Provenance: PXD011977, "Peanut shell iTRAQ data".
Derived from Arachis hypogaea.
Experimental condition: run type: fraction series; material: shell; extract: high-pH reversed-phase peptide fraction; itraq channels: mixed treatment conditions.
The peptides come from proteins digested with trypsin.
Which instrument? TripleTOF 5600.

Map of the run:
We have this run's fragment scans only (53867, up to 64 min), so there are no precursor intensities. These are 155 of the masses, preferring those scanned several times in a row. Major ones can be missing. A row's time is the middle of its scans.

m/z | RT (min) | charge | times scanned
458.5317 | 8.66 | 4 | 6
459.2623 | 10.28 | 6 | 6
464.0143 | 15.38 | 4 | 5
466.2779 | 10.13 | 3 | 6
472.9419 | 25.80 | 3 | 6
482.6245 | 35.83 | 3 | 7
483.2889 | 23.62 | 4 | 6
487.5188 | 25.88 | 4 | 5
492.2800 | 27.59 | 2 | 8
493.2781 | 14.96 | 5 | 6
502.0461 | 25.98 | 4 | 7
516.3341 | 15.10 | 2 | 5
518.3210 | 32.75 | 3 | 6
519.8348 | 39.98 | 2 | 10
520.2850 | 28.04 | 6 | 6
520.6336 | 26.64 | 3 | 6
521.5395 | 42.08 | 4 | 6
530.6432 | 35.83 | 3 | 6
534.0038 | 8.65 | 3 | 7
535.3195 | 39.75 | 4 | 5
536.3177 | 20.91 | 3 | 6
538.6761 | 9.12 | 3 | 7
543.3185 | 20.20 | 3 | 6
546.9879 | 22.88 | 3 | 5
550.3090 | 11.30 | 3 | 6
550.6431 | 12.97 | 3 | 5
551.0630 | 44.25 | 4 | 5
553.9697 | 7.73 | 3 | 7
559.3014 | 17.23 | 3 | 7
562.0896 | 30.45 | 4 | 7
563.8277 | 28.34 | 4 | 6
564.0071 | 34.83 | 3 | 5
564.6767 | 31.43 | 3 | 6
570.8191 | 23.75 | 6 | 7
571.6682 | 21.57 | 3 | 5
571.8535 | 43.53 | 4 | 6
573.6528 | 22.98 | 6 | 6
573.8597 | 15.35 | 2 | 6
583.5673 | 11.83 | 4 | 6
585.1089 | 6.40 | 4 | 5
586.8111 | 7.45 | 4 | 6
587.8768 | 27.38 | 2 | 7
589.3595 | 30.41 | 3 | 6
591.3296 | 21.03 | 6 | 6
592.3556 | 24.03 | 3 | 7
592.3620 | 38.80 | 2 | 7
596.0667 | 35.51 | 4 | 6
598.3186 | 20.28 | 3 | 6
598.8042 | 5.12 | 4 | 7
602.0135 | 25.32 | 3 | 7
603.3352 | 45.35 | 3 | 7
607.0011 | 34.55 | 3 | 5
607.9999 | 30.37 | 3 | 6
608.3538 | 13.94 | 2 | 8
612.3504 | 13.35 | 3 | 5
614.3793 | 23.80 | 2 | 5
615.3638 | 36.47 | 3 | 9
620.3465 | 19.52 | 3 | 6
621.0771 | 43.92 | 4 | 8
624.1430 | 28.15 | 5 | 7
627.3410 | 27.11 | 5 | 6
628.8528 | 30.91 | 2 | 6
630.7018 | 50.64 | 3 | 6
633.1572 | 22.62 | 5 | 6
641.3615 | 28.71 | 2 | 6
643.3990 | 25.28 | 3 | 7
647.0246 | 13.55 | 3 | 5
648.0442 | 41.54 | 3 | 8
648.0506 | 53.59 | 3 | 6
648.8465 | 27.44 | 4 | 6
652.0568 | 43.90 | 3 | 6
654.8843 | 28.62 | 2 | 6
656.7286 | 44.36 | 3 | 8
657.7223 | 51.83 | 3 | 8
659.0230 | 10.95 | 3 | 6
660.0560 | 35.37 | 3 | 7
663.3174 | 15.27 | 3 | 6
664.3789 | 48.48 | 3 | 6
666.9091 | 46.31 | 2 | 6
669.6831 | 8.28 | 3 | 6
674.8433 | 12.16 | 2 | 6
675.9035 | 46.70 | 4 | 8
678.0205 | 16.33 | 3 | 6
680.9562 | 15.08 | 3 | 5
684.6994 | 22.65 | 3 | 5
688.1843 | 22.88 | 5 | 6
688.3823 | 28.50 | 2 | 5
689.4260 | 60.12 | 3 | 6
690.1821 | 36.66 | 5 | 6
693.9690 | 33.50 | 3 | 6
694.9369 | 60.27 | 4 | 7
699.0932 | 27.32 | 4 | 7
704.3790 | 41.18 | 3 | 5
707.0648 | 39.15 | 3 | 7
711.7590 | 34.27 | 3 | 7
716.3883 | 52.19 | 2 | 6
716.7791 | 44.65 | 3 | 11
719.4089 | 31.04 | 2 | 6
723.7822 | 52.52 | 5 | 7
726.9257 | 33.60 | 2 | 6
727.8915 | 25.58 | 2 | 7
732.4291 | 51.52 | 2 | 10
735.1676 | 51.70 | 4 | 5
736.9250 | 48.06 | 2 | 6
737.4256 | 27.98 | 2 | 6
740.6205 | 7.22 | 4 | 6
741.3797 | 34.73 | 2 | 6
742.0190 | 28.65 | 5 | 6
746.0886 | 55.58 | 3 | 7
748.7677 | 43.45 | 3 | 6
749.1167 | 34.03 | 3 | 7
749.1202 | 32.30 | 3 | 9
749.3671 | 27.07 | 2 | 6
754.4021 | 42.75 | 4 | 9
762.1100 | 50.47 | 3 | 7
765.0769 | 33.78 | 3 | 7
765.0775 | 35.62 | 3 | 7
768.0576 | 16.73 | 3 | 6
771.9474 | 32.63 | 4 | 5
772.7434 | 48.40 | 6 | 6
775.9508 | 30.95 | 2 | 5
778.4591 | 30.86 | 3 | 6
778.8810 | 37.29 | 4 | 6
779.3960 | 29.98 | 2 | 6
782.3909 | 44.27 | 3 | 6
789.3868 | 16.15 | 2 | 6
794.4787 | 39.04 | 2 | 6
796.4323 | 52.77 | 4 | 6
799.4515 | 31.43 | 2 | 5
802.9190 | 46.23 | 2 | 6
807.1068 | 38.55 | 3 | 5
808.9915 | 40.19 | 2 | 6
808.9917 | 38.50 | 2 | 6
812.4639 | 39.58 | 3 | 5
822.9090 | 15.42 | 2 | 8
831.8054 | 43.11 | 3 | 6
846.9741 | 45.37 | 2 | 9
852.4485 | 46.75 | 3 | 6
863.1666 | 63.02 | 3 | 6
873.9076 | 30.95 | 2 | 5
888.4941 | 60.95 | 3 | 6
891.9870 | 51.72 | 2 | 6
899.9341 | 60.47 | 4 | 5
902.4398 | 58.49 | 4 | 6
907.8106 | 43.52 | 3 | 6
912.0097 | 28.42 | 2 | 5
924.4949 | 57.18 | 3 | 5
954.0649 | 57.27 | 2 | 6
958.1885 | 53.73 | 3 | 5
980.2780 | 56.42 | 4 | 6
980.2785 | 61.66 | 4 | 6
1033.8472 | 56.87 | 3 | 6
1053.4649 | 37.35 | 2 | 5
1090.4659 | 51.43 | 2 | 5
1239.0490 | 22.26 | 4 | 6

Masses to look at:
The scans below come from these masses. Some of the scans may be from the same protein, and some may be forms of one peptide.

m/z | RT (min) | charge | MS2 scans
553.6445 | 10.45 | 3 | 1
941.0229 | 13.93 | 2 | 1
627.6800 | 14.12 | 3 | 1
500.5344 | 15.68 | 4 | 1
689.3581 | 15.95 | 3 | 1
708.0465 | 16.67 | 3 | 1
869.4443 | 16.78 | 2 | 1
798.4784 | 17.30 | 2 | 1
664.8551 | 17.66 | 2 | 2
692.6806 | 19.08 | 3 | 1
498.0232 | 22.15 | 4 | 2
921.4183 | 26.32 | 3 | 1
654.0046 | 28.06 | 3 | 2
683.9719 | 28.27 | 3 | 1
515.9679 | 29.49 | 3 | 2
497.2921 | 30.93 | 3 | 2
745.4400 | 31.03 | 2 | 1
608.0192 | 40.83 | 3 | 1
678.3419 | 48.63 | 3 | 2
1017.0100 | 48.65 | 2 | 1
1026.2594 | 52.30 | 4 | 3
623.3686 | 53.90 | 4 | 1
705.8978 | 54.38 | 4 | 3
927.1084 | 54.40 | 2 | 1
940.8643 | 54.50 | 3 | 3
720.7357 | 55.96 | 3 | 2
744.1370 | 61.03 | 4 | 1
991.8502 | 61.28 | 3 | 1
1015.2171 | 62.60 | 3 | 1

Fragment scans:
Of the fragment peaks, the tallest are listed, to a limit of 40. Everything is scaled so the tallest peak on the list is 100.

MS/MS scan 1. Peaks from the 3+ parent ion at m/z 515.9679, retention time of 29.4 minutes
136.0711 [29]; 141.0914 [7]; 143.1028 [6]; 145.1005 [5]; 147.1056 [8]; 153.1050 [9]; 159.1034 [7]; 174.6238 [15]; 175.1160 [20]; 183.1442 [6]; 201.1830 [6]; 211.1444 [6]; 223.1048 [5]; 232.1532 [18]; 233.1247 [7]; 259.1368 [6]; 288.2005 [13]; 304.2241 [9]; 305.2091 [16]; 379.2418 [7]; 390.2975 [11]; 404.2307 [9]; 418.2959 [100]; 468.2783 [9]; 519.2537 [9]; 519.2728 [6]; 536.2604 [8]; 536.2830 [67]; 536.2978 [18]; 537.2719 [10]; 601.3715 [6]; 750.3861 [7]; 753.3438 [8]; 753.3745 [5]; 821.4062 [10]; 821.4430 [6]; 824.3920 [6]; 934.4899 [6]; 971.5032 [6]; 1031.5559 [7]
Candidate peptides: {"[+304.2054]-LPPLAVDPYTR": "99%"}
From: Dolichyl-diphosphooligosaccharide--protein glycosyltransferase subunit 2 (Ahy_A06g027778, A0A445CPR3)
Fragment ions: 418.2959 -> b1, 536.2830 -> y4, 175.1160 -> y1, 390.2975 -> a1, 821.4062 -> y7, 519.2537 -> y4-NH3, 1031.5559 -> y9, 750.3861 -> y6, 211.1444 -> internal PL, 259.1368 -> y2-NH3, 934.4899 -> y8

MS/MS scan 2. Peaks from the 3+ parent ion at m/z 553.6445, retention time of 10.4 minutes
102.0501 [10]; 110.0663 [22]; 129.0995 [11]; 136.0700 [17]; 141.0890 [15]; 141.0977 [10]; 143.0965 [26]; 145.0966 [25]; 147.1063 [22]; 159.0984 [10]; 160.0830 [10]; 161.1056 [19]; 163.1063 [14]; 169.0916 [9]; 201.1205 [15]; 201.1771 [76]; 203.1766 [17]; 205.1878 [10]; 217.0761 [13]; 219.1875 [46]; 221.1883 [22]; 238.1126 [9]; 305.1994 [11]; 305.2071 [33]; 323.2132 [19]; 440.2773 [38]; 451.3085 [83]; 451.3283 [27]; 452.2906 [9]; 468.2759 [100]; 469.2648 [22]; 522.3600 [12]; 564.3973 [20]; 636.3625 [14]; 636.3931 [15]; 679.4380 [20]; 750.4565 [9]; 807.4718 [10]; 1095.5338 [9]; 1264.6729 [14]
Candidate peptides: {"[+304.2054]-YPASEGADLK[+304.2054]": "99%"}
From: Peptidase M16C associated domain-containing protein (Ahy_A09g044769, A0A445BKQ6)
Fragment ions: 468.2759 -> b1, 451.3085 -> y1, 440.2773 -> a1, 564.3973 -> y2, 679.4380 -> y3, 636.3625 -> b3, 807.4718 -> y5, 1095.5338 -> b8, 750.4565 -> y4

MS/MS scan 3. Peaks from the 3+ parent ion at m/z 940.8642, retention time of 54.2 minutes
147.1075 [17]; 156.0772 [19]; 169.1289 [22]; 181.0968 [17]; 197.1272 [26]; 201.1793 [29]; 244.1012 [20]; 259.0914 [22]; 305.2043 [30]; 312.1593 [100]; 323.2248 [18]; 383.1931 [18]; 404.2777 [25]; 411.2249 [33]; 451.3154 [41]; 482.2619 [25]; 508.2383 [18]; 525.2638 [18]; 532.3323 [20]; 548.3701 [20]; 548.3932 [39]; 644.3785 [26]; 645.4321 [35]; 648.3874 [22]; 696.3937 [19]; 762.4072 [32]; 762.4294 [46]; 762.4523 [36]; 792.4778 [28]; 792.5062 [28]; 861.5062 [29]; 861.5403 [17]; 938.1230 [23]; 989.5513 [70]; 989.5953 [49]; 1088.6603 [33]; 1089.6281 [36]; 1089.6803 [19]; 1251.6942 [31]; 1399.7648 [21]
Candidate peptides: {"[+304.2054]-TLENVQVPVDVAPTFPIANEILH": "90%"}
From: Nudix hydrolase 3 (Ahy_B04g068966, A0A444ZBA7)
Fragment ions: 989.5513 -> b6, 762.4294 -> b4, 411.2249 -> internal VPVD, 1251.6942 -> y11, 861.5062 -> b5, 482.2619 -> internal PVDVA, 648.3874 -> b3, 1399.7648 -> b10, 156.0772 -> y1, 525.2638 -> internal PIANE, 383.1931 -> internal DVAP

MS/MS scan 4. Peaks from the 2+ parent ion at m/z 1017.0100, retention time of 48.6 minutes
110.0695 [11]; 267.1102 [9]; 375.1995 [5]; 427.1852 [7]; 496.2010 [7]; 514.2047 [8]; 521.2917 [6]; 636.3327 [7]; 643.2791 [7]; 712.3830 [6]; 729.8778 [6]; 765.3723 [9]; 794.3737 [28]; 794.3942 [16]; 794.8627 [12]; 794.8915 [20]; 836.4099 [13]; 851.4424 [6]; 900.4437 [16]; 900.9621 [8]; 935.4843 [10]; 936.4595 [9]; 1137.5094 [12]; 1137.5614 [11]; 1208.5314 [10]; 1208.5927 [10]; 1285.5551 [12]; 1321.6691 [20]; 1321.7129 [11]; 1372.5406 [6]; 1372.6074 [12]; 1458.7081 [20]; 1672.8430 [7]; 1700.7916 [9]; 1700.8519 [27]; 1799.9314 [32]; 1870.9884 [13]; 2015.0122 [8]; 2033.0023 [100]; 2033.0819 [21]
Candidate peptides: {"[+304.2054]-SEDEAVSDAIHEIVASG": "90%"}
From: a variant or close relative of Coatomer subunit gamma (Ahy_A03g016545, A0A445E3K4)
Fragment ions: 2033.0023 -> parent, 1799.9314 -> b14, 794.3737 -> b12++, 1700.8519 -> b13, 1458.7081 -> b11, 1321.6691 -> b10, 900.4437 -> b14++, 836.4099 -> b5, 1137.5094 -> b8, 110.0695 -> Imm-H, 935.4843 -> b6, 765.3723 -> b4, 1672.8430 -> a13, 521.2917 -> b2

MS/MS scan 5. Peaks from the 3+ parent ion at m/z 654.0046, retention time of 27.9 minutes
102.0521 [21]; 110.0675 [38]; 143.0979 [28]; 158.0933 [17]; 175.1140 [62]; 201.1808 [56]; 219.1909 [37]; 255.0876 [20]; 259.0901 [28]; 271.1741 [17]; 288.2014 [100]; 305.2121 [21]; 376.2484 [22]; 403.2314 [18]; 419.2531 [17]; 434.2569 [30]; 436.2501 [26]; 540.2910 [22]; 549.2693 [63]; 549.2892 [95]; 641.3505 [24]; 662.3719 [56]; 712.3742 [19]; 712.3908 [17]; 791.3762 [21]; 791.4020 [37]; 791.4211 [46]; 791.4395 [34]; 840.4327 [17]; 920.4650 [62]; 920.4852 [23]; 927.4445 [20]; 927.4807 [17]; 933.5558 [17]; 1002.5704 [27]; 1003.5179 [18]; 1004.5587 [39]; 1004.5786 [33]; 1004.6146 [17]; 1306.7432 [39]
Candidate peptides: {"[+304.2054]-EDLEELSQATHDLR": "99%"}
From: Peptidase M16C associated domain-containing protein (Ahy_A09g044769, A0A445BKQ6)
Fragment ions: 288.2014 -> y2, 549.2892 -> b2, 920.4650 -> b5, 662.3719 -> b3, 791.4020 -> b4, 434.2569 -> b1, 540.2910 -> y4, 305.2121 -> cleaved tag, 712.3742 -> y6, 403.2314 -> y3, 927.4807 -> y8, 271.1741 -> y2-NH3, 840.4327 -> y7, 158.0933 -> y1-NH3

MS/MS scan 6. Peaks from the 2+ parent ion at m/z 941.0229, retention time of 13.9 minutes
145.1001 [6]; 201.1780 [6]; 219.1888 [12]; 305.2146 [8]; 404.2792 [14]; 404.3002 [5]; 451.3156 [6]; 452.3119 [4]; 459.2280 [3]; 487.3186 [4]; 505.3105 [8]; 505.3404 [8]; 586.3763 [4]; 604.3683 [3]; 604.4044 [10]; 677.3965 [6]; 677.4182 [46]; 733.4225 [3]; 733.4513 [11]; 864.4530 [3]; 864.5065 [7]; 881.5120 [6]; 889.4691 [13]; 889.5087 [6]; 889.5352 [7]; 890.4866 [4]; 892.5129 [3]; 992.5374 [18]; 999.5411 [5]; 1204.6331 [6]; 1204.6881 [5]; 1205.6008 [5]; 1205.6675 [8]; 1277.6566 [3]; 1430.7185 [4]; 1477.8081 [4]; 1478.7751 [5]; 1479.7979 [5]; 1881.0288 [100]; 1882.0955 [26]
Candidate peptides: {"[+304.2054]-VTVEMQPDPEK[+304.2054]": "99%"}
From: Peptidase M16C associated domain-containing protein (Ahy_A09g044769, A0A445BKQ6)
Fragment ions: 677.4182 -> y3, 992.5374 -> b6, 404.2792 -> b1, 733.4513 -> b4, 604.4044 -> b3, 505.3404 -> b2, 305.2146 -> cleaved tag, 451.3156 -> y1, 889.5087 -> y5, 1204.6331 -> b8, 999.5411 -> y6-H2O, 487.3186 -> b2-H2O, 1430.7185 -> b10, 586.3763 -> b3-H2O, 1277.6566 -> y8

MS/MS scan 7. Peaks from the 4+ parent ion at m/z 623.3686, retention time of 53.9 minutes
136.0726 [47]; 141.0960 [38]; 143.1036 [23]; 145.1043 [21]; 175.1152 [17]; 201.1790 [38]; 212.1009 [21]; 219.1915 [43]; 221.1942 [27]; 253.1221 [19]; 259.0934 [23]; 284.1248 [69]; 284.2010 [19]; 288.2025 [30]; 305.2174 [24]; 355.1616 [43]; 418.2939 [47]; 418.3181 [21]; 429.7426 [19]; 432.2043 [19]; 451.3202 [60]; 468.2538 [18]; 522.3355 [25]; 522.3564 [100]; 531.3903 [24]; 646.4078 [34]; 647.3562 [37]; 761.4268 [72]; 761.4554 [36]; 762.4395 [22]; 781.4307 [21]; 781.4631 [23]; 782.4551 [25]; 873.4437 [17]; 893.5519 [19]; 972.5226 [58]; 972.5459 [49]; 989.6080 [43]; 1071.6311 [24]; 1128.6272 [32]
Candidate peptides: {"[+304.2054]-LLDDPNVGLLFPADAIAK[+304.2054]": "99%"}
From: Aminotransferase class I/classII large domain-containing protein (Ahy_A05g025185, A0A444Z767)
Fragment ions: 522.3564 -> y2, 761.4268 -> b4, 284.1248 -> internal PAD, 451.3202 -> y1, 972.5226 -> b6, 418.2939 -> b1, 355.1616 -> internal PADA, 989.6080 -> y7, 646.4078 -> b3, 1128.6272 -> b8, 531.3903 -> b2

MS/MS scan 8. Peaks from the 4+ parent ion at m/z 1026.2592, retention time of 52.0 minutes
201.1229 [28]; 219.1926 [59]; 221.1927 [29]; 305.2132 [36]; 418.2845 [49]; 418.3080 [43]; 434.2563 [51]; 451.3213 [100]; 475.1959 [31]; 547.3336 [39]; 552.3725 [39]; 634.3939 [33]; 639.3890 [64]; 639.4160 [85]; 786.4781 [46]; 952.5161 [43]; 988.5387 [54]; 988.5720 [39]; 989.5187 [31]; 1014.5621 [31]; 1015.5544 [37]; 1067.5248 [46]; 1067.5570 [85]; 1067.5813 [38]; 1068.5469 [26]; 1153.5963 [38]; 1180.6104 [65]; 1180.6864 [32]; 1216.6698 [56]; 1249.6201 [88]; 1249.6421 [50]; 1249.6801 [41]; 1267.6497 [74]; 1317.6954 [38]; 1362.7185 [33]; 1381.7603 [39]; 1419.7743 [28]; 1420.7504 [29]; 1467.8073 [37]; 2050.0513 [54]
Candidate peptides: {"[+304.2054]-IESGFNDLSISSSGTGFGSGSGFGMTTDIDSFSTK[+304.2054]": "90%"}
From: Coatomer subunit delta (Ahy_A09g041969, A0A445BEC7)
Fragment ions: 451.3213 -> y1, 1267.6497 -> b9, 1180.6104 -> b8, 639.3890 -> y3, 988.5387 -> y6, 1249.6421 -> b9-H2O, 1067.5248 -> b7, 786.4781 -> y4, 952.5161 -> b6, 547.3336 -> b2, 552.3725 -> y2, 1317.6954 -> y9, 305.2132 -> cleaved tag, 1362.7185 -> b10-H2O

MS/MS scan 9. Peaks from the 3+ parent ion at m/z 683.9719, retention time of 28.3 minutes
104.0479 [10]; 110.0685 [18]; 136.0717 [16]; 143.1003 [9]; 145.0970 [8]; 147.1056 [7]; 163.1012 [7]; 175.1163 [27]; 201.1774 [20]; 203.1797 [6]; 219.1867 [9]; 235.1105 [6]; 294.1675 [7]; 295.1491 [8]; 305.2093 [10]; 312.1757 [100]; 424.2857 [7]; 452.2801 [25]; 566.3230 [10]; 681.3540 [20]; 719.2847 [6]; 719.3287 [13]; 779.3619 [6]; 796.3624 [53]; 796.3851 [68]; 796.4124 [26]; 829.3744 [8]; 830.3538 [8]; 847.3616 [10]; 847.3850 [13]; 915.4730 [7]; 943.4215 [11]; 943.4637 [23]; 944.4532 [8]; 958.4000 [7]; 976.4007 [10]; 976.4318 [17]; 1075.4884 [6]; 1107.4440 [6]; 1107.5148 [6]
Candidate peptides: {"[+304.2054]-FNDDFMEQYEDHR": "99%"}
From: Aminotransferase class I/classII large domain-containing protein (Ahy_A05g025185, A0A444Z767)
Fragment ions: 312.1757 -> y2, 796.3851 -> b4, 175.1163 -> y1, 452.2801 -> b1, 943.4637 -> b5, 681.3540 -> b3, 110.0685 -> Imm-H, 305.2093 -> cleaved tag, 976.4007 -> y7, 566.3230 -> b2, 847.3616 -> y6, 829.3744 -> y6-H2O, 295.1491 -> y2-NH3, 830.3538 -> y6-NH3, 294.1675 -> y2-H2O, 424.2857 -> a1, 958.4000 -> y7-H2O, 779.3619 -> b4-NH3, 1107.4440 -> y8

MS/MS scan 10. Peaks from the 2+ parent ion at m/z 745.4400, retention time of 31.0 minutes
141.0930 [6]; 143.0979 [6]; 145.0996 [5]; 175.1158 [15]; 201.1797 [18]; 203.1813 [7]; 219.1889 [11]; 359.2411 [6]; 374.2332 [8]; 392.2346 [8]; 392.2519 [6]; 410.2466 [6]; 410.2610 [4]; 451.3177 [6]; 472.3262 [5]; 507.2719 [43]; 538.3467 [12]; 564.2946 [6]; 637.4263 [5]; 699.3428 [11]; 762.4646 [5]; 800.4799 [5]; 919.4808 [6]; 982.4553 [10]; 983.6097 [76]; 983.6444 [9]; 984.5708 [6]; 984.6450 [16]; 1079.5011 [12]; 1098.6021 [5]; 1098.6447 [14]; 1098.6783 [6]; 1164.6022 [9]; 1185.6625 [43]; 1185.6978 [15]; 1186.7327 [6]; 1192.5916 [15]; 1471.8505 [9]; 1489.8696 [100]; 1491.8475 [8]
Candidate peptides: {"[+304.2054]-SN[+0.9840]GLQNVLALR": "99%"}
From: Methylenetetrahydrofolate reductase (Ahy_A01g003736, A0A445ETR1)
Fragment ions: 1489.8696 -> parent, 983.6097 -> y9, 507.2719 -> b2, 175.1158 -> y1, 1098.6447 -> y10, 392.2519 -> b1, 919.4808 -> b6, 564.2946 -> b3, 359.2411 -> y3, 472.3262 -> y4

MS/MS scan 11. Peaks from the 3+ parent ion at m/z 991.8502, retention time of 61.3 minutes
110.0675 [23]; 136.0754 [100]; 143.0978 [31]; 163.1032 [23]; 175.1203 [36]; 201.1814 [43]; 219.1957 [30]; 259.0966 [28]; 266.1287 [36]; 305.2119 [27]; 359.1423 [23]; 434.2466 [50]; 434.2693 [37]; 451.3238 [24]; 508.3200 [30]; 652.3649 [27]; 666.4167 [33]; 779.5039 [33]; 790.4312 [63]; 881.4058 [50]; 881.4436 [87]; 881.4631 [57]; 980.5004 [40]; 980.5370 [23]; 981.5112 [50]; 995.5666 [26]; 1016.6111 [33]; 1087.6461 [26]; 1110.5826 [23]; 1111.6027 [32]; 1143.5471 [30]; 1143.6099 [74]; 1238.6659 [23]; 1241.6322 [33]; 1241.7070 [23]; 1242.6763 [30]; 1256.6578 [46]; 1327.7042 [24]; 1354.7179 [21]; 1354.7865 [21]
Candidate peptides: {"[+304.2054]-EAFNDVYIAYELMDTDLHQIIR": "99%"}
From: Mitogen-activated protein kinase (Ahy_A03g011434, A0A445DQP0)
Fragment ions: 136.0754 -> Imm-Y, 881.4436 -> b5, 434.2466 -> b1, 1256.6578 -> b8, 980.5004 -> b6, 175.1203 -> y1, 779.5039 -> y6, 666.4167 -> y5, 1241.6322 -> y10, 1143.5471 -> b7, 652.3649 -> b3, 305.2119 -> cleaved tag, 995.5666 -> y8, 1327.7042 -> b9, 1110.5826 -> y9, 1354.7179 -> y11

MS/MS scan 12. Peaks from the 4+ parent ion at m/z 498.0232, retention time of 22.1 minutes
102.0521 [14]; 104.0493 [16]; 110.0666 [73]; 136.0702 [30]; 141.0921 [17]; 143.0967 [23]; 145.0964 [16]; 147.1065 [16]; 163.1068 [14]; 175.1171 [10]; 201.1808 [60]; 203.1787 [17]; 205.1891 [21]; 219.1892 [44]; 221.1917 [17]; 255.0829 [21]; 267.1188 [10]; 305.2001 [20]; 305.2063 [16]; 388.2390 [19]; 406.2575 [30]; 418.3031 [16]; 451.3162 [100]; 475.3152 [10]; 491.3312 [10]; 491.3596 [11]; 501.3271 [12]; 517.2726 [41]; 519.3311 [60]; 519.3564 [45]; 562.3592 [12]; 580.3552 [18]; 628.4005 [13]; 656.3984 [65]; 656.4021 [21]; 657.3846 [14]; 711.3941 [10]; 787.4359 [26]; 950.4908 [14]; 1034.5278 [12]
Candidate peptides: {"[+304.2054]-TLHMYTLNMEK[+304.2054]": "99%"}
From: Methylenetetrahydrofolate reductase (Ahy_A01g003736, A0A445ETR1)
Fragment ions: 451.3162 -> y1, 519.3311 -> b2, 517.2726 -> b6-H2O++, 406.2575 -> b1, 787.4359 -> b4, 656.4021 -> b3, 580.3552 -> y2, 104.0493 -> Imm-M, 950.4908 -> b5, 628.4005 -> a3, 501.3271 -> b2-H2O, 711.3941 -> y3

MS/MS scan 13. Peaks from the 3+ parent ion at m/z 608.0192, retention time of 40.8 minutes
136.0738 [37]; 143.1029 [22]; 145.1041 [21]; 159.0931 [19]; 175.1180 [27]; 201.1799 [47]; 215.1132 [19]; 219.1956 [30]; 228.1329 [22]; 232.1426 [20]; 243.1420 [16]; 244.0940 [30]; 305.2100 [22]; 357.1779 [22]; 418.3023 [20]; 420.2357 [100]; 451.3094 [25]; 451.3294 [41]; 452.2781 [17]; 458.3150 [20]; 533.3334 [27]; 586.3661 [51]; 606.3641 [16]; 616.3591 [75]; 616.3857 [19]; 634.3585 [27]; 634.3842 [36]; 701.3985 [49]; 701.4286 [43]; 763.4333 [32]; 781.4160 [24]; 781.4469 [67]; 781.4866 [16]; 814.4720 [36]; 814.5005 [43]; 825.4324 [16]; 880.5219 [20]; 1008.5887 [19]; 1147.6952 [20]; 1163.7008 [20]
Candidate peptides: {"[+304.2054]-DLTFVQLN[+0.9840]QLIGR": "98%"}
From: Peptidase M16C associated domain-containing protein (Ahy_A09g044769, A0A445BKQ6)
Fragment ions: 420.2357 -> b1, 616.3591 -> b3-H2O, 781.4469 -> b4, 586.3661 -> y5, 701.3985 -> y6, 634.3842 -> b3, 814.4720 -> y7, 763.4333 -> b4-H2O, 244.0940 -> internal N[+0.9840]Q, 533.3334 -> b2, 175.1180 -> y1, 357.1779 -> internal QLN[+0.9840], 232.1426 -> y2, 880.5219 -> b5, 458.3150 -> y4, 215.1132 -> y2-NH3, 1008.5887 -> b6

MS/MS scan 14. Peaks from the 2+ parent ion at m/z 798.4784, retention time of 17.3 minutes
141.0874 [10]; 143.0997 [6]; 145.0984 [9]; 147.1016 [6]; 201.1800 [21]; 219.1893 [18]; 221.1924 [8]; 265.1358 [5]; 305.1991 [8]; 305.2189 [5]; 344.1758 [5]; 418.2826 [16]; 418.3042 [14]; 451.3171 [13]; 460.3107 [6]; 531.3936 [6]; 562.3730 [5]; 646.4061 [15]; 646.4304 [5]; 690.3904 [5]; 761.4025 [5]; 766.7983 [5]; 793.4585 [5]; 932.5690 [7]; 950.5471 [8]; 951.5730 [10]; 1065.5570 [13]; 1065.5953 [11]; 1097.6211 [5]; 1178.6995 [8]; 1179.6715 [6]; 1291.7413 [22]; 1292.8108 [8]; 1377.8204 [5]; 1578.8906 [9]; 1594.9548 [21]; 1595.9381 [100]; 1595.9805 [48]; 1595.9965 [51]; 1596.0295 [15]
Candidate peptides: {"[+304.2054]-IIN[+0.9840]EQLEK[+304.2054]": "60%"}
From: Methylenetetrahydrofolate reductase (Ahy_A01g003736, A0A445ETR1), if the peptide is right
Fragment ions: 1595.9381 -> parent, 646.4061 -> b3, 418.3042 -> b1, 451.3171 -> y1, 1065.5570 -> y6, 950.5471 -> y5

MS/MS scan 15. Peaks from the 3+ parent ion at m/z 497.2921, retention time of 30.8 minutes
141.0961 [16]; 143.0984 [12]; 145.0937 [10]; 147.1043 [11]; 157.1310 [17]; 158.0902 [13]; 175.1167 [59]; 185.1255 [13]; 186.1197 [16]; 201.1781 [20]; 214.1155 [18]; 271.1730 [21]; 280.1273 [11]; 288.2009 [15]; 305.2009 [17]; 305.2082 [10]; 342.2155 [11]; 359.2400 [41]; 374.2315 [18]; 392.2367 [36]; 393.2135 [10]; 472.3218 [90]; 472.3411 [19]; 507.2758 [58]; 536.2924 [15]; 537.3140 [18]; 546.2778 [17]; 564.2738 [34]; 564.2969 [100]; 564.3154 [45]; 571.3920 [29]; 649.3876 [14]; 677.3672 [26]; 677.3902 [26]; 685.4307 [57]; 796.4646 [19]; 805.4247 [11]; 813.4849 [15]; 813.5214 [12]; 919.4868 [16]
Same neutral mass as scan 10, in a different charge state and at about the same time. The peaks in common include scan 10's b2, b3, b6, y1, y3 and y4.
Candidate peptides: {"[+304.2054]-SN[+0.9840]GLQNVLALR": "99%"}
From: Methylenetetrahydrofolate reductase (Ahy_A01g003736, A0A445ETR1)
Fragment ions: 564.2969 -> b3, 472.3218 -> y4, 175.1167 -> y1, 507.2758 -> b2, 685.4307 -> y6, 359.2400 -> y3, 392.2367 -> b1, 571.3920 -> y5, 677.3672 -> b4, 271.1730 -> y2-NH3, 796.4646 -> y7-NH3, 214.1155 -> internal NV, 546.2778 -> b3-H2O, 157.1310 -> internal LA-CO, 919.4868 -> b6, 288.2009 -> y2, 536.2924 -> a3, 813.4849 -> y7, 158.0902 -> y1-NH3, 185.1255 -> internal LA, 342.2155 -> y3-NH3, 805.4247 -> b5, 305.2082 -> cleaved tag

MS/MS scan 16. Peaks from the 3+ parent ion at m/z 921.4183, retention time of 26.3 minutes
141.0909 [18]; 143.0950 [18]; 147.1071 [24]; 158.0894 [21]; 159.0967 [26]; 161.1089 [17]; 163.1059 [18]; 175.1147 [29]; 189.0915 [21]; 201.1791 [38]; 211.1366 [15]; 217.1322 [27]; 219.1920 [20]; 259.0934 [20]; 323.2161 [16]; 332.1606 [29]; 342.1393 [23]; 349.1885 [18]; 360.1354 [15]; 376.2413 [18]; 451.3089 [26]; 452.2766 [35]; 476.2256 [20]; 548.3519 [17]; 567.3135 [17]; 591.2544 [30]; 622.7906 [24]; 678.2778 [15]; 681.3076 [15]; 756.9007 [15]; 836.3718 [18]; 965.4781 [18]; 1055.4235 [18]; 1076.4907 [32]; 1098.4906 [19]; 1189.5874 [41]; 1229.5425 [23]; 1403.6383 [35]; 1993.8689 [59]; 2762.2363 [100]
Candidate peptides: {"[+304.2054]-FDSDGRFDDEYFQQTEESSR": "90%"}
From: t-SNARE coiled-coil homology domain-containing protein (Ahy_A06g025882, A0A445CIZ1)
Fragment ions: 2762.2363 -> parent, 1993.8689 -> y16, 452.2766 -> b1, 332.1606 -> y3-NH3, 622.7906 -> b8++, 158.0894 -> y1-NH3, 476.2256 -> internal DGRF, 965.4781 -> b6-NH3, 349.1885 -> y3, 836.3718 -> y7, 567.3135 -> b2

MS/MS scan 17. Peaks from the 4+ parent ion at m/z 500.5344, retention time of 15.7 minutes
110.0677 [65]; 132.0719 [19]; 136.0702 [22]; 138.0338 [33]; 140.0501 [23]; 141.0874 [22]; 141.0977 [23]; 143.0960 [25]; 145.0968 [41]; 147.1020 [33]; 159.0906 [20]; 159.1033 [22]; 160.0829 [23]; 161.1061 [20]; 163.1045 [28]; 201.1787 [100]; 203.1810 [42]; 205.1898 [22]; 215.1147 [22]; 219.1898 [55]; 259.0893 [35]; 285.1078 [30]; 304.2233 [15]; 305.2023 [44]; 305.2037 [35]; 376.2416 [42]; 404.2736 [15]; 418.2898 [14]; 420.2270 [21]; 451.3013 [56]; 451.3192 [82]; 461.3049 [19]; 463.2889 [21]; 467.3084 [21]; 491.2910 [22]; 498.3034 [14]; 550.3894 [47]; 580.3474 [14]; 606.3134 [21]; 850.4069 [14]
Candidate peptides: no reliable match

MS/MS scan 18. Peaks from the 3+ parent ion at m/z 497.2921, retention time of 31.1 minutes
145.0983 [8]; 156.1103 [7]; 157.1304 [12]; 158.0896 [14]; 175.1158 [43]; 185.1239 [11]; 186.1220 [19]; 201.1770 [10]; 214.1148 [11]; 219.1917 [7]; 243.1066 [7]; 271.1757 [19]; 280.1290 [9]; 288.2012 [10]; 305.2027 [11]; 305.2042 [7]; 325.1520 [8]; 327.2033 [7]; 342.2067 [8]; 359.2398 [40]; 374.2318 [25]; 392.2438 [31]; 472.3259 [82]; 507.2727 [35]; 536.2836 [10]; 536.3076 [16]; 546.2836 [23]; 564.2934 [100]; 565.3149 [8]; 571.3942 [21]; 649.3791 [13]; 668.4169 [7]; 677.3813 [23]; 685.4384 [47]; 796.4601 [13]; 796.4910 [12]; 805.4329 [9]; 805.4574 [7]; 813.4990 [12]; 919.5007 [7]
Same precursor as scan 15 and at about the same time. Recurring here: scan 15's b5, y1, y2, y3, y4, y5, y6 and y7.
Candidate peptides: {"[+304.2054]-SN[+0.9840]GLQNVLALR": "99%"}
From: Methylenetetrahydrofolate reductase (Ahy_A01g003736, A0A445ETR1)
Fragment ions: 564.2934 -> b3, 472.3259 -> y4, 685.4384 -> y6, 175.1158 -> y1, 359.2398 -> y3, 507.2727 -> b2, 392.2438 -> b1, 677.3813 -> b4, 546.2836 -> b3-H2O, 571.3942 -> y5, 271.1757 -> y2-NH3, 536.3076 -> a3, 158.0896 -> y1-NH3, 649.3791 -> a4, 796.4601 -> y7-NH3, 813.4990 -> y7, 288.2012 -> y2, 805.4329 -> b5, 668.4169 -> y6-NH3, 327.2033 -> internal NVL

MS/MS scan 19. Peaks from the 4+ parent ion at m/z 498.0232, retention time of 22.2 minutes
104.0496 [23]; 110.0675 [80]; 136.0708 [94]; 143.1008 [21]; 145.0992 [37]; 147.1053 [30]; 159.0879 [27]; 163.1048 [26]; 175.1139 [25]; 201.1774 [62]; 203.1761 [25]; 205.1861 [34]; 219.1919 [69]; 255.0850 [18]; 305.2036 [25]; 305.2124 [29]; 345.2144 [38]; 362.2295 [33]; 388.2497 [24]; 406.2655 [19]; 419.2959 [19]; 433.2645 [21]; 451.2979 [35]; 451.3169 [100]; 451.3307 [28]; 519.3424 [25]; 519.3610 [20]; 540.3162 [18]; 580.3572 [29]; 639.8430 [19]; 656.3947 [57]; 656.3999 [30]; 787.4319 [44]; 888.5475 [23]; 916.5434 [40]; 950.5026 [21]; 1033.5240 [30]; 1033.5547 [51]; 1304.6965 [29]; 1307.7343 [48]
The same precursor as scan 12 and at about the same time. Shared peaks include that scan's b2, b3, b4, b5, y1 and y2.
Candidate peptides: {"[+304.2054]-TLHMYTLNMEK[+304.2054]": "99%"}
From: Methylenetetrahydrofolate reductase (Ahy_A01g003736, A0A445ETR1)
Fragment ions: 451.3169 -> y1, 787.4319 -> b4, 656.3999 -> b3, 305.2124 -> cleaved tag, 580.3572 -> y2, 519.3424 -> b2, 950.5026 -> b5, 639.8430 -> b8++

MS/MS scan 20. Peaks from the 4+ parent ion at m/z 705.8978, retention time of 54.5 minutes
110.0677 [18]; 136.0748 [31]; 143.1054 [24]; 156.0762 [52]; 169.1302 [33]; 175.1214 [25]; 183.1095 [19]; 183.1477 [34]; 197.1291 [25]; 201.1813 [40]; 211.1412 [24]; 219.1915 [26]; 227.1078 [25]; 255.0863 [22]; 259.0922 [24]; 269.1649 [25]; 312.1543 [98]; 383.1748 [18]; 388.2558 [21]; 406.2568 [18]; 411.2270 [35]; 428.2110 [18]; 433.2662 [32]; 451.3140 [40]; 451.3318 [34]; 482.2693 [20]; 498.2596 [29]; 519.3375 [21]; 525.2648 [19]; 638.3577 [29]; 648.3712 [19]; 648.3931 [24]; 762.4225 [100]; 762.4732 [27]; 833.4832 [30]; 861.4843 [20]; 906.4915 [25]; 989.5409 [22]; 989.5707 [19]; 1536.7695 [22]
Same neutral mass as scan 3, at another charge and at about the same time. The peaks in common include that scan's b3, b4, b6 and y1.
Candidate peptides: {"[+304.2054]-TLENVQVPVDVAPTFPIANEILH": "90%"}
From: Nudix hydrolase 3 (Ahy_B04g068966, A0A444ZBA7)
Fragment ions: 762.4225 -> b4, 312.1543 -> internal PVD, 156.0762 -> y1, 906.4915 -> y8, 269.1649 -> y2, 648.3931 -> b3, 1536.7695 -> y14, 519.3375 -> b2, 861.4843 -> b5, 525.2648 -> internal PIANE, 989.5707 -> b6, 428.2110 -> internal IANE, 110.0677 -> Imm-H, 406.2568 -> b1

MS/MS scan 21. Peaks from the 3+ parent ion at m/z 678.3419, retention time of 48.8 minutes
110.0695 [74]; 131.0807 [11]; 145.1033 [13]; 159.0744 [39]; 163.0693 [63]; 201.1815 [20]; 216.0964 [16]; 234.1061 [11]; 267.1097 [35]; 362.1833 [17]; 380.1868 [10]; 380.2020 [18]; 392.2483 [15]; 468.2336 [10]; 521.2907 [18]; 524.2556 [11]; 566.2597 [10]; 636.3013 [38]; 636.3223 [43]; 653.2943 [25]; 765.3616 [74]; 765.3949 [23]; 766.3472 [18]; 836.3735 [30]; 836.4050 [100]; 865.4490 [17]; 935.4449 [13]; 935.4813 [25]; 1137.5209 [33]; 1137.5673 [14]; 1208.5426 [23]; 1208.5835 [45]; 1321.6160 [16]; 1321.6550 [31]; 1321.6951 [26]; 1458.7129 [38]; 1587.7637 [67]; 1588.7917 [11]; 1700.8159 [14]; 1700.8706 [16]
Same neutral mass as scan 4, at another charge and at about the same time. Shared peaks include that scan's b2, b4, b5, b8, b10, b11 and b13.
Candidate peptides: {"[+304.2054]-SEDEAVSDAIHEIVASG": "99%"}
From: a variant or close relative of Coatomer subunit gamma (Ahy_A03g016545, A0A445E3K4)
Fragment ions: 836.4050 -> b5, 765.3616 -> b4, 110.0695 -> Imm-H, 1587.7637 -> b12, 163.0693 -> y2, 636.3223 -> b3, 1458.7129 -> b11, 267.1097 -> internal HE, 1137.5209 -> b8, 1321.6550 -> b10, 1208.5426 -> b9, 521.2907 -> b2, 216.0964 -> y3-H2O, 392.2483 -> b1, 1700.8159 -> b13, 935.4449 -> b6, 234.1061 -> y3

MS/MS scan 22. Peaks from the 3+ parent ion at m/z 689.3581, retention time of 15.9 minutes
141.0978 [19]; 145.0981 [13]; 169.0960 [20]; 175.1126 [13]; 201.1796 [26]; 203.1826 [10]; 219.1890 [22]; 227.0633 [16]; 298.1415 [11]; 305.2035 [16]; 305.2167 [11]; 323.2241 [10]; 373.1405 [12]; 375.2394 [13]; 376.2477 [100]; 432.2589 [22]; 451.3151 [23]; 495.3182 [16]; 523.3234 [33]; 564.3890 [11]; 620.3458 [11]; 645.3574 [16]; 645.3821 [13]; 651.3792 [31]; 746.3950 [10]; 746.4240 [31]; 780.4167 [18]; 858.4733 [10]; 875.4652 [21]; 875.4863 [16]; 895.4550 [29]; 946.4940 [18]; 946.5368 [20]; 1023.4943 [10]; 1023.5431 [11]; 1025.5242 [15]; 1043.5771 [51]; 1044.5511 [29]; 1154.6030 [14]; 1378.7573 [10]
Candidate peptides: {"[+304.2054]-AFQEDQPAETNVGSIR": "99%"}
From: Uncharacterized protein (Ahy_Scaffold1g106888, A0A444WSZ1)
Fragment ions: 376.2477 -> b1, 523.3234 -> b2, 651.3792 -> b3, 746.4240 -> y7, 895.4550 -> b5, 432.2589 -> y4, 875.4652 -> y8, 169.0960 -> internal PA, 946.4940 -> y9, 780.4167 -> b4, 645.3574 -> y6, 495.3182 -> a2, 1025.5242 -> y10-H2O, 1154.6030 -> y11-NH3, 375.2394 -> y3, 298.1415 -> internal PAE, 305.2167 -> cleaved tag, 1023.4943 -> b6

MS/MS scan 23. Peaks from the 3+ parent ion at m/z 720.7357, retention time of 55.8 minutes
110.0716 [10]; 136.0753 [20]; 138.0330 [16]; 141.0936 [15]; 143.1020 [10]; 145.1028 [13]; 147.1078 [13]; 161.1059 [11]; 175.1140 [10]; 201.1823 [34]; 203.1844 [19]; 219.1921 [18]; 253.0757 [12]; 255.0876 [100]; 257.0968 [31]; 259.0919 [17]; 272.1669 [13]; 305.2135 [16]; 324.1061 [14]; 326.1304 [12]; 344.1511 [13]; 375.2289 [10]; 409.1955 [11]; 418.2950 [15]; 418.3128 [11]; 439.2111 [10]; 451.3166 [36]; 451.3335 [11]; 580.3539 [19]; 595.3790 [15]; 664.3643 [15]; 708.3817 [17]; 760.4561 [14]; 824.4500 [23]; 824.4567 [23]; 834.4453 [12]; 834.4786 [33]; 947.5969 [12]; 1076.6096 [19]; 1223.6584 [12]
Candidate peptides: {"[+304.2054]-LMDLGLEFIPM[+15.9949]EK[+304.2054]": "99%"}
From: NAD-dependent epimerase/dehydratase domain-containing protein (Ahy_B07g087064, A0A444YB57)
Fragment ions: 451.3166 -> y1, 834.4786 -> b5, 824.4500 -> y4, 1076.6096 -> b7, 580.3539 -> y2, 305.2135 -> cleaved tag, 664.3643 -> b3, 418.2950 -> b1, 1223.6584 -> b8

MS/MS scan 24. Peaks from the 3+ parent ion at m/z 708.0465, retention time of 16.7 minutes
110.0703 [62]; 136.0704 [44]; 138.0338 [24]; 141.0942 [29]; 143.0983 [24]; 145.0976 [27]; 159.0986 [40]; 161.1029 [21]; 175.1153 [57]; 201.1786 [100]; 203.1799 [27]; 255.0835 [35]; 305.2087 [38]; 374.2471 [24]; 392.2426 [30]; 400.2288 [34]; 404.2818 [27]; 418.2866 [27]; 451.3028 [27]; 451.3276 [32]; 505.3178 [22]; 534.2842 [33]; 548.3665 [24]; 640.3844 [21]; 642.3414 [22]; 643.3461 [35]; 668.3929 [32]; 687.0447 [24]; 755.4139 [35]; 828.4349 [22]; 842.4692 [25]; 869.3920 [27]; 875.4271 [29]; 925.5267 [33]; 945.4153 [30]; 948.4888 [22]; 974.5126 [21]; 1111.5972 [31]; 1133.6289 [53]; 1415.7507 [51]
Candidate peptides: no confident match

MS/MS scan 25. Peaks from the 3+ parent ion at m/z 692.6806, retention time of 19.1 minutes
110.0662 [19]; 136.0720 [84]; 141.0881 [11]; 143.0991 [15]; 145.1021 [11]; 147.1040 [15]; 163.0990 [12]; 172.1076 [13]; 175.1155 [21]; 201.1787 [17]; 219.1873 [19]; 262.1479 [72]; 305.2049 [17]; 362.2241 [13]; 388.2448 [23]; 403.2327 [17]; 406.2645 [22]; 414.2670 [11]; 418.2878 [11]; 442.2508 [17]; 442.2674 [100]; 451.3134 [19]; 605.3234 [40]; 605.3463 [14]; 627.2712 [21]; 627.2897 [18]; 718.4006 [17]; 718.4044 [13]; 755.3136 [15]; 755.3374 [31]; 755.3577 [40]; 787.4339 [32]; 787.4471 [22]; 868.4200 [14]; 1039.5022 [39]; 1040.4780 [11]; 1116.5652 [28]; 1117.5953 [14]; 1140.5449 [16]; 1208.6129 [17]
Candidate peptides: {"[+304.2054]-HYLSMTGGGLGAYSDSR": "99%"}
From: Aminotransferase class I/classII large domain-containing protein (Ahy_A05g025185, A0A444Z767)
Fragment ions: 442.2674 -> b1, 262.1479 -> y2, 1039.5022 -> y11, 787.4339 -> b4-H2O, 755.3374 -> y7, 175.1155 -> y1, 627.2712 -> y5, 627.2897 -> y13-H2O++, 1208.6129 -> b9, 403.2327 -> b4++, 1140.5449 -> y12, 605.3463 -> b2, 868.4200 -> y8

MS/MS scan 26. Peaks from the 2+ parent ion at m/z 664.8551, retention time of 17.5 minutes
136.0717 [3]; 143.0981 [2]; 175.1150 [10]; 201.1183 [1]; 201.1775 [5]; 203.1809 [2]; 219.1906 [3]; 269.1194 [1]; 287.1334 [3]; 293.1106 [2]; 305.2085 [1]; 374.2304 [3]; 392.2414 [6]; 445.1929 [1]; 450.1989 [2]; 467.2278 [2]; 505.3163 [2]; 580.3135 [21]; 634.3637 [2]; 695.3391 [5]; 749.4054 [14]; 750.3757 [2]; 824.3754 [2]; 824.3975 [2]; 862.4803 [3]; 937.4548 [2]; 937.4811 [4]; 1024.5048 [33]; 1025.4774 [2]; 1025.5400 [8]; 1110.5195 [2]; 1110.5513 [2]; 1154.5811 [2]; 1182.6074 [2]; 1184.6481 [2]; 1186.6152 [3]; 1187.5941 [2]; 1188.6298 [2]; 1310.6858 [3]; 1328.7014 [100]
Candidate peptides: {"[+304.2054]-SIEDIYER": "99%"}
From: Methylenetetrahydrofolate reductase (Ahy_A01g003736, A0A445ETR1)
Fragment ions: 1328.7014 -> parent, 580.3135 -> y4, 749.4054 -> b4, 1025.5400 -> b6, 392.2414 -> b1, 695.3391 -> y5, 862.4803 -> b5, 287.1334 -> y2-NH3, 937.4548 -> y7, 824.3754 -> y6, 450.1989 -> y3-NH3, 467.2278 -> y3, 634.3637 -> b3, 1154.5811 -> b7

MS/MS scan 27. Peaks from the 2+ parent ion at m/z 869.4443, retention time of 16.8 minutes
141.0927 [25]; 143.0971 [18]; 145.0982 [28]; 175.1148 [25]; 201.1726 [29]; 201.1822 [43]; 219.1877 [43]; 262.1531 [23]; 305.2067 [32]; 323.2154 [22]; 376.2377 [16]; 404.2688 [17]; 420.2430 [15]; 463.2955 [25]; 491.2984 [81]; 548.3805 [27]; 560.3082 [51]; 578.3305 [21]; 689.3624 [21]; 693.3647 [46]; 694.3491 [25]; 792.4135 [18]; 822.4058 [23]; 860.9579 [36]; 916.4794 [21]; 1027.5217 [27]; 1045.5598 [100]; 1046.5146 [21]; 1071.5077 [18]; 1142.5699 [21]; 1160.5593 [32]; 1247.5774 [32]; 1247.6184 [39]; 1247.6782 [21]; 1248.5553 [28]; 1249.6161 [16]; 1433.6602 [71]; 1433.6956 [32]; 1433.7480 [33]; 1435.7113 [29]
Candidate peptides: {"[+304.2054]-WSN[+0.9840]EVQEAVQSR": "98%"}
From: Coatomer subunit gamma (Ahy_A03g016545, A0A445E3K4)
Fragment ions: 491.2984 -> b1, 560.3082 -> y5, 693.3647 -> b3, 1160.5593 -> y10, 1247.5774 -> y11, 1027.5217 -> y9-H2O, 463.2955 -> a1, 262.1531 -> y2, 822.4058 -> b4, 578.3305 -> b2, 916.4794 -> y8, 1142.5699 -> y10-H2O, 689.3624 -> y6, 1249.6161 -> b8

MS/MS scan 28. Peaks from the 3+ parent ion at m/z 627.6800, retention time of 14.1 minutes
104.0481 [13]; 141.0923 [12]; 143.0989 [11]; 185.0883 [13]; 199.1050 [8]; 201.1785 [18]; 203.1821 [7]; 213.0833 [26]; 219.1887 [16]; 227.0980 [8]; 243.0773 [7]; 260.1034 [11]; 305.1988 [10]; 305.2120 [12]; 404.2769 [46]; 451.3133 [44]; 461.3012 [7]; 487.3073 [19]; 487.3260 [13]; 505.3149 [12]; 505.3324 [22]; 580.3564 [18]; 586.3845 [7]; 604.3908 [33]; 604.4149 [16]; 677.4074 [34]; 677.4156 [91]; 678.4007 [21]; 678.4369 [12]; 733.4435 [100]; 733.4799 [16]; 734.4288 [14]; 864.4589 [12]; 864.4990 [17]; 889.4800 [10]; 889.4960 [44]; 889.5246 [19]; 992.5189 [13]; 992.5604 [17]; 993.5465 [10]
Same neutral mass as scan 6, in a different charge state and at about the same time. Recurring here: that scan's b1, b2, b3, b4, y1, y3 and y5.
Candidate peptides: {"[+304.2054]-VTVEMQPDPEK[+304.2054]": "99%"}
From: Peptidase M16C associated domain-containing protein (Ahy_A09g044769, A0A445BKQ6)
Fragment ions: 733.4435 -> b4, 677.4156 -> y3, 404.2769 -> b1, 451.3133 -> y1, 889.4960 -> y5, 604.3908 -> b3, 505.3324 -> b2, 580.3564 -> y2, 487.3260 -> b2-H2O, 305.2120 -> cleaved tag, 260.1034 -> internal MQ, 586.3845 -> b3-H2O

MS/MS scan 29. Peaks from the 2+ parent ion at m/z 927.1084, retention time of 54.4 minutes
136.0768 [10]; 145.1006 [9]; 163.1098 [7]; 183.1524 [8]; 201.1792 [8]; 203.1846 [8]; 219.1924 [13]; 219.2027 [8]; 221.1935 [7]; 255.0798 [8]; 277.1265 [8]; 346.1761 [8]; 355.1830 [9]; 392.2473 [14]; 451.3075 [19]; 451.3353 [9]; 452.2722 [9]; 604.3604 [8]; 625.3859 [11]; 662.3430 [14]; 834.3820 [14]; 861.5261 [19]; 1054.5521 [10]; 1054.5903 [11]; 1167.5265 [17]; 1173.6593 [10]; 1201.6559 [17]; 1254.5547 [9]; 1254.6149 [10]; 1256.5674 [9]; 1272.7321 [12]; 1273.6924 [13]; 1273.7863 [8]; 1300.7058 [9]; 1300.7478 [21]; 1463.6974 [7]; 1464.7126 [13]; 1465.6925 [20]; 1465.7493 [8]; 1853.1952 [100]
Candidate peptides: {"[+304.2054]-SIATLAITTLLK[+304.2054]": "60%"}
From: Coatomer subunit gamma (Ahy_A03g016545, A0A445E3K4), if the peptide is right
Fragment ions: 1853.1952 -> parent, 861.5261 -> b6, 392.2473 -> b1

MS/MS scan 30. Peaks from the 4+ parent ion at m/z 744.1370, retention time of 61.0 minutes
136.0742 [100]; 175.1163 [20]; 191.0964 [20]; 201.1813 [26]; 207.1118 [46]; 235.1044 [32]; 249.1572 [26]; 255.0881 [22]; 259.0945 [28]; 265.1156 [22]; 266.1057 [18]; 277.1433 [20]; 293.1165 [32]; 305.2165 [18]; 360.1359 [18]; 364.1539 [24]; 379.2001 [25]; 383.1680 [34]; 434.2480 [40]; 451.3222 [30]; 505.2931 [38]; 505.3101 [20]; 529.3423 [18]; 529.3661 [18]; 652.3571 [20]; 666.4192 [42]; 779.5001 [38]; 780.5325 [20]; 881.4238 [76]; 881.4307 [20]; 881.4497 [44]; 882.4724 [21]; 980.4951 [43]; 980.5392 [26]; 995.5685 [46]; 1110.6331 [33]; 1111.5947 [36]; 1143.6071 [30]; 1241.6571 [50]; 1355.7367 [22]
The same neutral mass as scan 11, in a different charge state and at about the same time. Recurring here: scan 11's b1, b3, b5, b6, y1, y6 and y8.
Candidate peptides: {"[+304.2054]-EAFNDVYIAYELMDTDLHQIIR": "90%"}
From: Mitogen-activated protein kinase (Ahy_A03g011434, A0A445DQP0)
Fragment ions: 136.0742 -> Imm-Y, 995.5685 -> y8, 980.4951 -> b6, 434.2480 -> b1, 505.2931 -> b2, 779.5001 -> y6, 652.3571 -> b3, 175.1163 -> y1, 881.4307 -> b5, 529.3423 -> y4

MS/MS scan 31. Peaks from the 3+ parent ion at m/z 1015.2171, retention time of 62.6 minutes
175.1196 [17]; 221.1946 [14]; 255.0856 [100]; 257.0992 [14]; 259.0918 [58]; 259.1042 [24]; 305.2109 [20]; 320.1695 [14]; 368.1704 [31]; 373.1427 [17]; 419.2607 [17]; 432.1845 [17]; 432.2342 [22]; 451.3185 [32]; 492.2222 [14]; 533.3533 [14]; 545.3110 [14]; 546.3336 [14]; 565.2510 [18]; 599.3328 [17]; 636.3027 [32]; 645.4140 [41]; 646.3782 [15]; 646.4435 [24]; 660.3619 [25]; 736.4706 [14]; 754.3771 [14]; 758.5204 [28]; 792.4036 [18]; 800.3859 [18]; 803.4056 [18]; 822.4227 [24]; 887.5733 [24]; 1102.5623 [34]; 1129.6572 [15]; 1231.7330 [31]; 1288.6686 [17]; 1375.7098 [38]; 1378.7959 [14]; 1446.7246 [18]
Candidate peptides: no confident match

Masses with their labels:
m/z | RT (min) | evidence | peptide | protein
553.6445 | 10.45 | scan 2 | [+304.2054]-YPASEGADLK[+304.2054] | Peptidase M16C associated domain-containing protein (A0A445BKQ6)
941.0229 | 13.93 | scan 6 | [+304.2054]-VTVEMQPDPEK[+304.2054] | Peptidase M16C associated domain-containing protein (A0A445BKQ6)
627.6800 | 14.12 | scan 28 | [+304.2054]-VTVEMQPDPEK[+304.2054] | Peptidase M16C associated domain-containing protein (A0A445BKQ6)
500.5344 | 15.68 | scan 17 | unknown | -
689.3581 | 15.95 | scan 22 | [+304.2054]-AFQEDQPAETNVGSIR | Uncharacterized protein (A0A444WSZ1)
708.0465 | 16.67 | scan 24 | unknown | -
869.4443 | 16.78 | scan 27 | [+304.2054]-WSN[+0.9840]EVQEAVQSR | Coatomer subunit gamma (A0A445E3K4)
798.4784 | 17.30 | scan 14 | [+304.2054]-IIN[+0.9840]EQLEK[+304.2054] (uncertain) | Methylenetetrahydrofolate reductase (A0A445ETR1), if the peptide is right
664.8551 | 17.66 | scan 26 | [+304.2054]-SIEDIYER | Methylenetetrahydrofolate reductase (A0A445ETR1)
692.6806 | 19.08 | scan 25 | [+304.2054]-HYLSMTGGGLGAYSDSR | Aminotransferase class I/classII large domain-containing protein (A0A444Z767)
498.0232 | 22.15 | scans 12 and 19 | [+304.2054]-TLHMYTLNMEK[+304.2054] | Methylenetetrahydrofolate reductase (A0A445ETR1)
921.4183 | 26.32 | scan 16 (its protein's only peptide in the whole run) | [+304.2054]-FDSDGRFDDEYFQQTEESSR | t-SNARE coiled-coil homology domain-containing protein (A0A445CIZ1) (rests on one peptide)
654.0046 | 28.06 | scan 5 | [+304.2054]-EDLEELSQATHDLR | Peptidase M16C associated domain-containing protein (A0A445BKQ6)
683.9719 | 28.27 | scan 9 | [+304.2054]-FNDDFMEQYEDHR | Aminotransferase class I/classII large domain-containing protein (A0A444Z767)
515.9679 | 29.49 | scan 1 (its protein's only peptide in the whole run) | [+304.2054]-LPPLAVDPYTR | Dolichyl-diphosphooligosaccharide--protein glycosyltransferase subunit 2 (A0A445CPR3) (rests on one peptide)
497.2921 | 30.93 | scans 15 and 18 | [+304.2054]-SN[+0.9840]GLQNVLALR | Methylenetetrahydrofolate reductase (A0A445ETR1)
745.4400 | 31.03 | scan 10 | [+304.2054]-SN[+0.9840]GLQNVLALR | Methylenetetrahydrofolate reductase (A0A445ETR1)
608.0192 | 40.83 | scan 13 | [+304.2054]-DLTFVQLN[+0.9840]QLIGR | Peptidase M16C associated domain-containing protein (A0A445BKQ6)
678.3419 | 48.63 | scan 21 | [+304.2054]-SEDEAVSDAIHEIVASG | a variant or close relative of Coatomer subunit gamma (A0A445E3K4)
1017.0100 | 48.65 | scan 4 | [+304.2054]-SEDEAVSDAIHEIVASG | a variant or close relative of Coatomer subunit gamma (A0A445E3K4)
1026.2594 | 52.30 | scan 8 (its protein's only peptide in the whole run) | [+304.2054]-IESGFNDLSISSSGTGFGSGSGFGMTTDIDSFSTK[+304.2054] | Coatomer subunit delta (A0A445BEC7) (rests on one peptide)
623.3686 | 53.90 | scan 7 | [+304.2054]-LLDDPNVGLLFPADAIAK[+304.2054] | Aminotransferase class I/classII large domain-containing protein (A0A444Z767)
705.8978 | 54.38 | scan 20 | [+304.2054]-TLENVQVPVDVAPTFPIANEILH | Nudix hydrolase 3 (A0A444ZBA7)
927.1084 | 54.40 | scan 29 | [+304.2054]-SIATLAITTLLK[+304.2054] (uncertain) | Coatomer subunit gamma (A0A445E3K4), if the peptide is right
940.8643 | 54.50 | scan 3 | [+304.2054]-TLENVQVPVDVAPTFPIANEILH | Nudix hydrolase 3 (A0A444ZBA7)
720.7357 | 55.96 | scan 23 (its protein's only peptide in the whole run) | [+304.2054]-LMDLGLEFIPM[+15.9949]EK[+304.2054] | NAD-dependent epimerase/dehydratase domain-containing protein (A0A444YB57) (rests on one peptide)
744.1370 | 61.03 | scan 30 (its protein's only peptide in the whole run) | [+304.2054]-EAFNDVYIAYELMDTDLHQIIR | Mitogen-activated protein kinase (A0A445DQP0) (rests on one peptide)
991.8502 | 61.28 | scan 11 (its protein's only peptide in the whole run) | [+304.2054]-EAFNDVYIAYELMDTDLHQIIR | Mitogen-activated protein kinase (A0A445DQP0) (rests on one peptide)
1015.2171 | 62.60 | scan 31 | unknown | -

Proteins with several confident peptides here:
- Scans 2, 5, 6, 13 and 28: 4 peptides of Peptidase M16C associated domain-containing protein (Ahy_A09g044769, A0A445BKQ6). These scans cover residues 377-386, 568-578, 600-613 and 699-711 of its 1086 residues.
- Scans 4, 21 and 27: 2 peptides of Coatomer subunit gamma (Ahy_A03g016545, A0A445E3K4) or of its close relatives. Scan 29 may belong here too.
- Scans 7, 9 and 25: 3 peptides of Aminotransferase class I/classII large domain-containing protein (Ahy_A05g025185, A0A444Z767). These scans cover residues 71-88, 91-107 and 464-476 of its 481 residues.
- Scans 10, 12, 15, 18, 19 and 26: 3 peptides of Methylenetetrahydrofolate reductase (Ahy_A01g003736, A0A445ETR1). These scans cover residues 103-113, 283-293 and 392-399 of its 596 residues. Scan 14 may belong here too.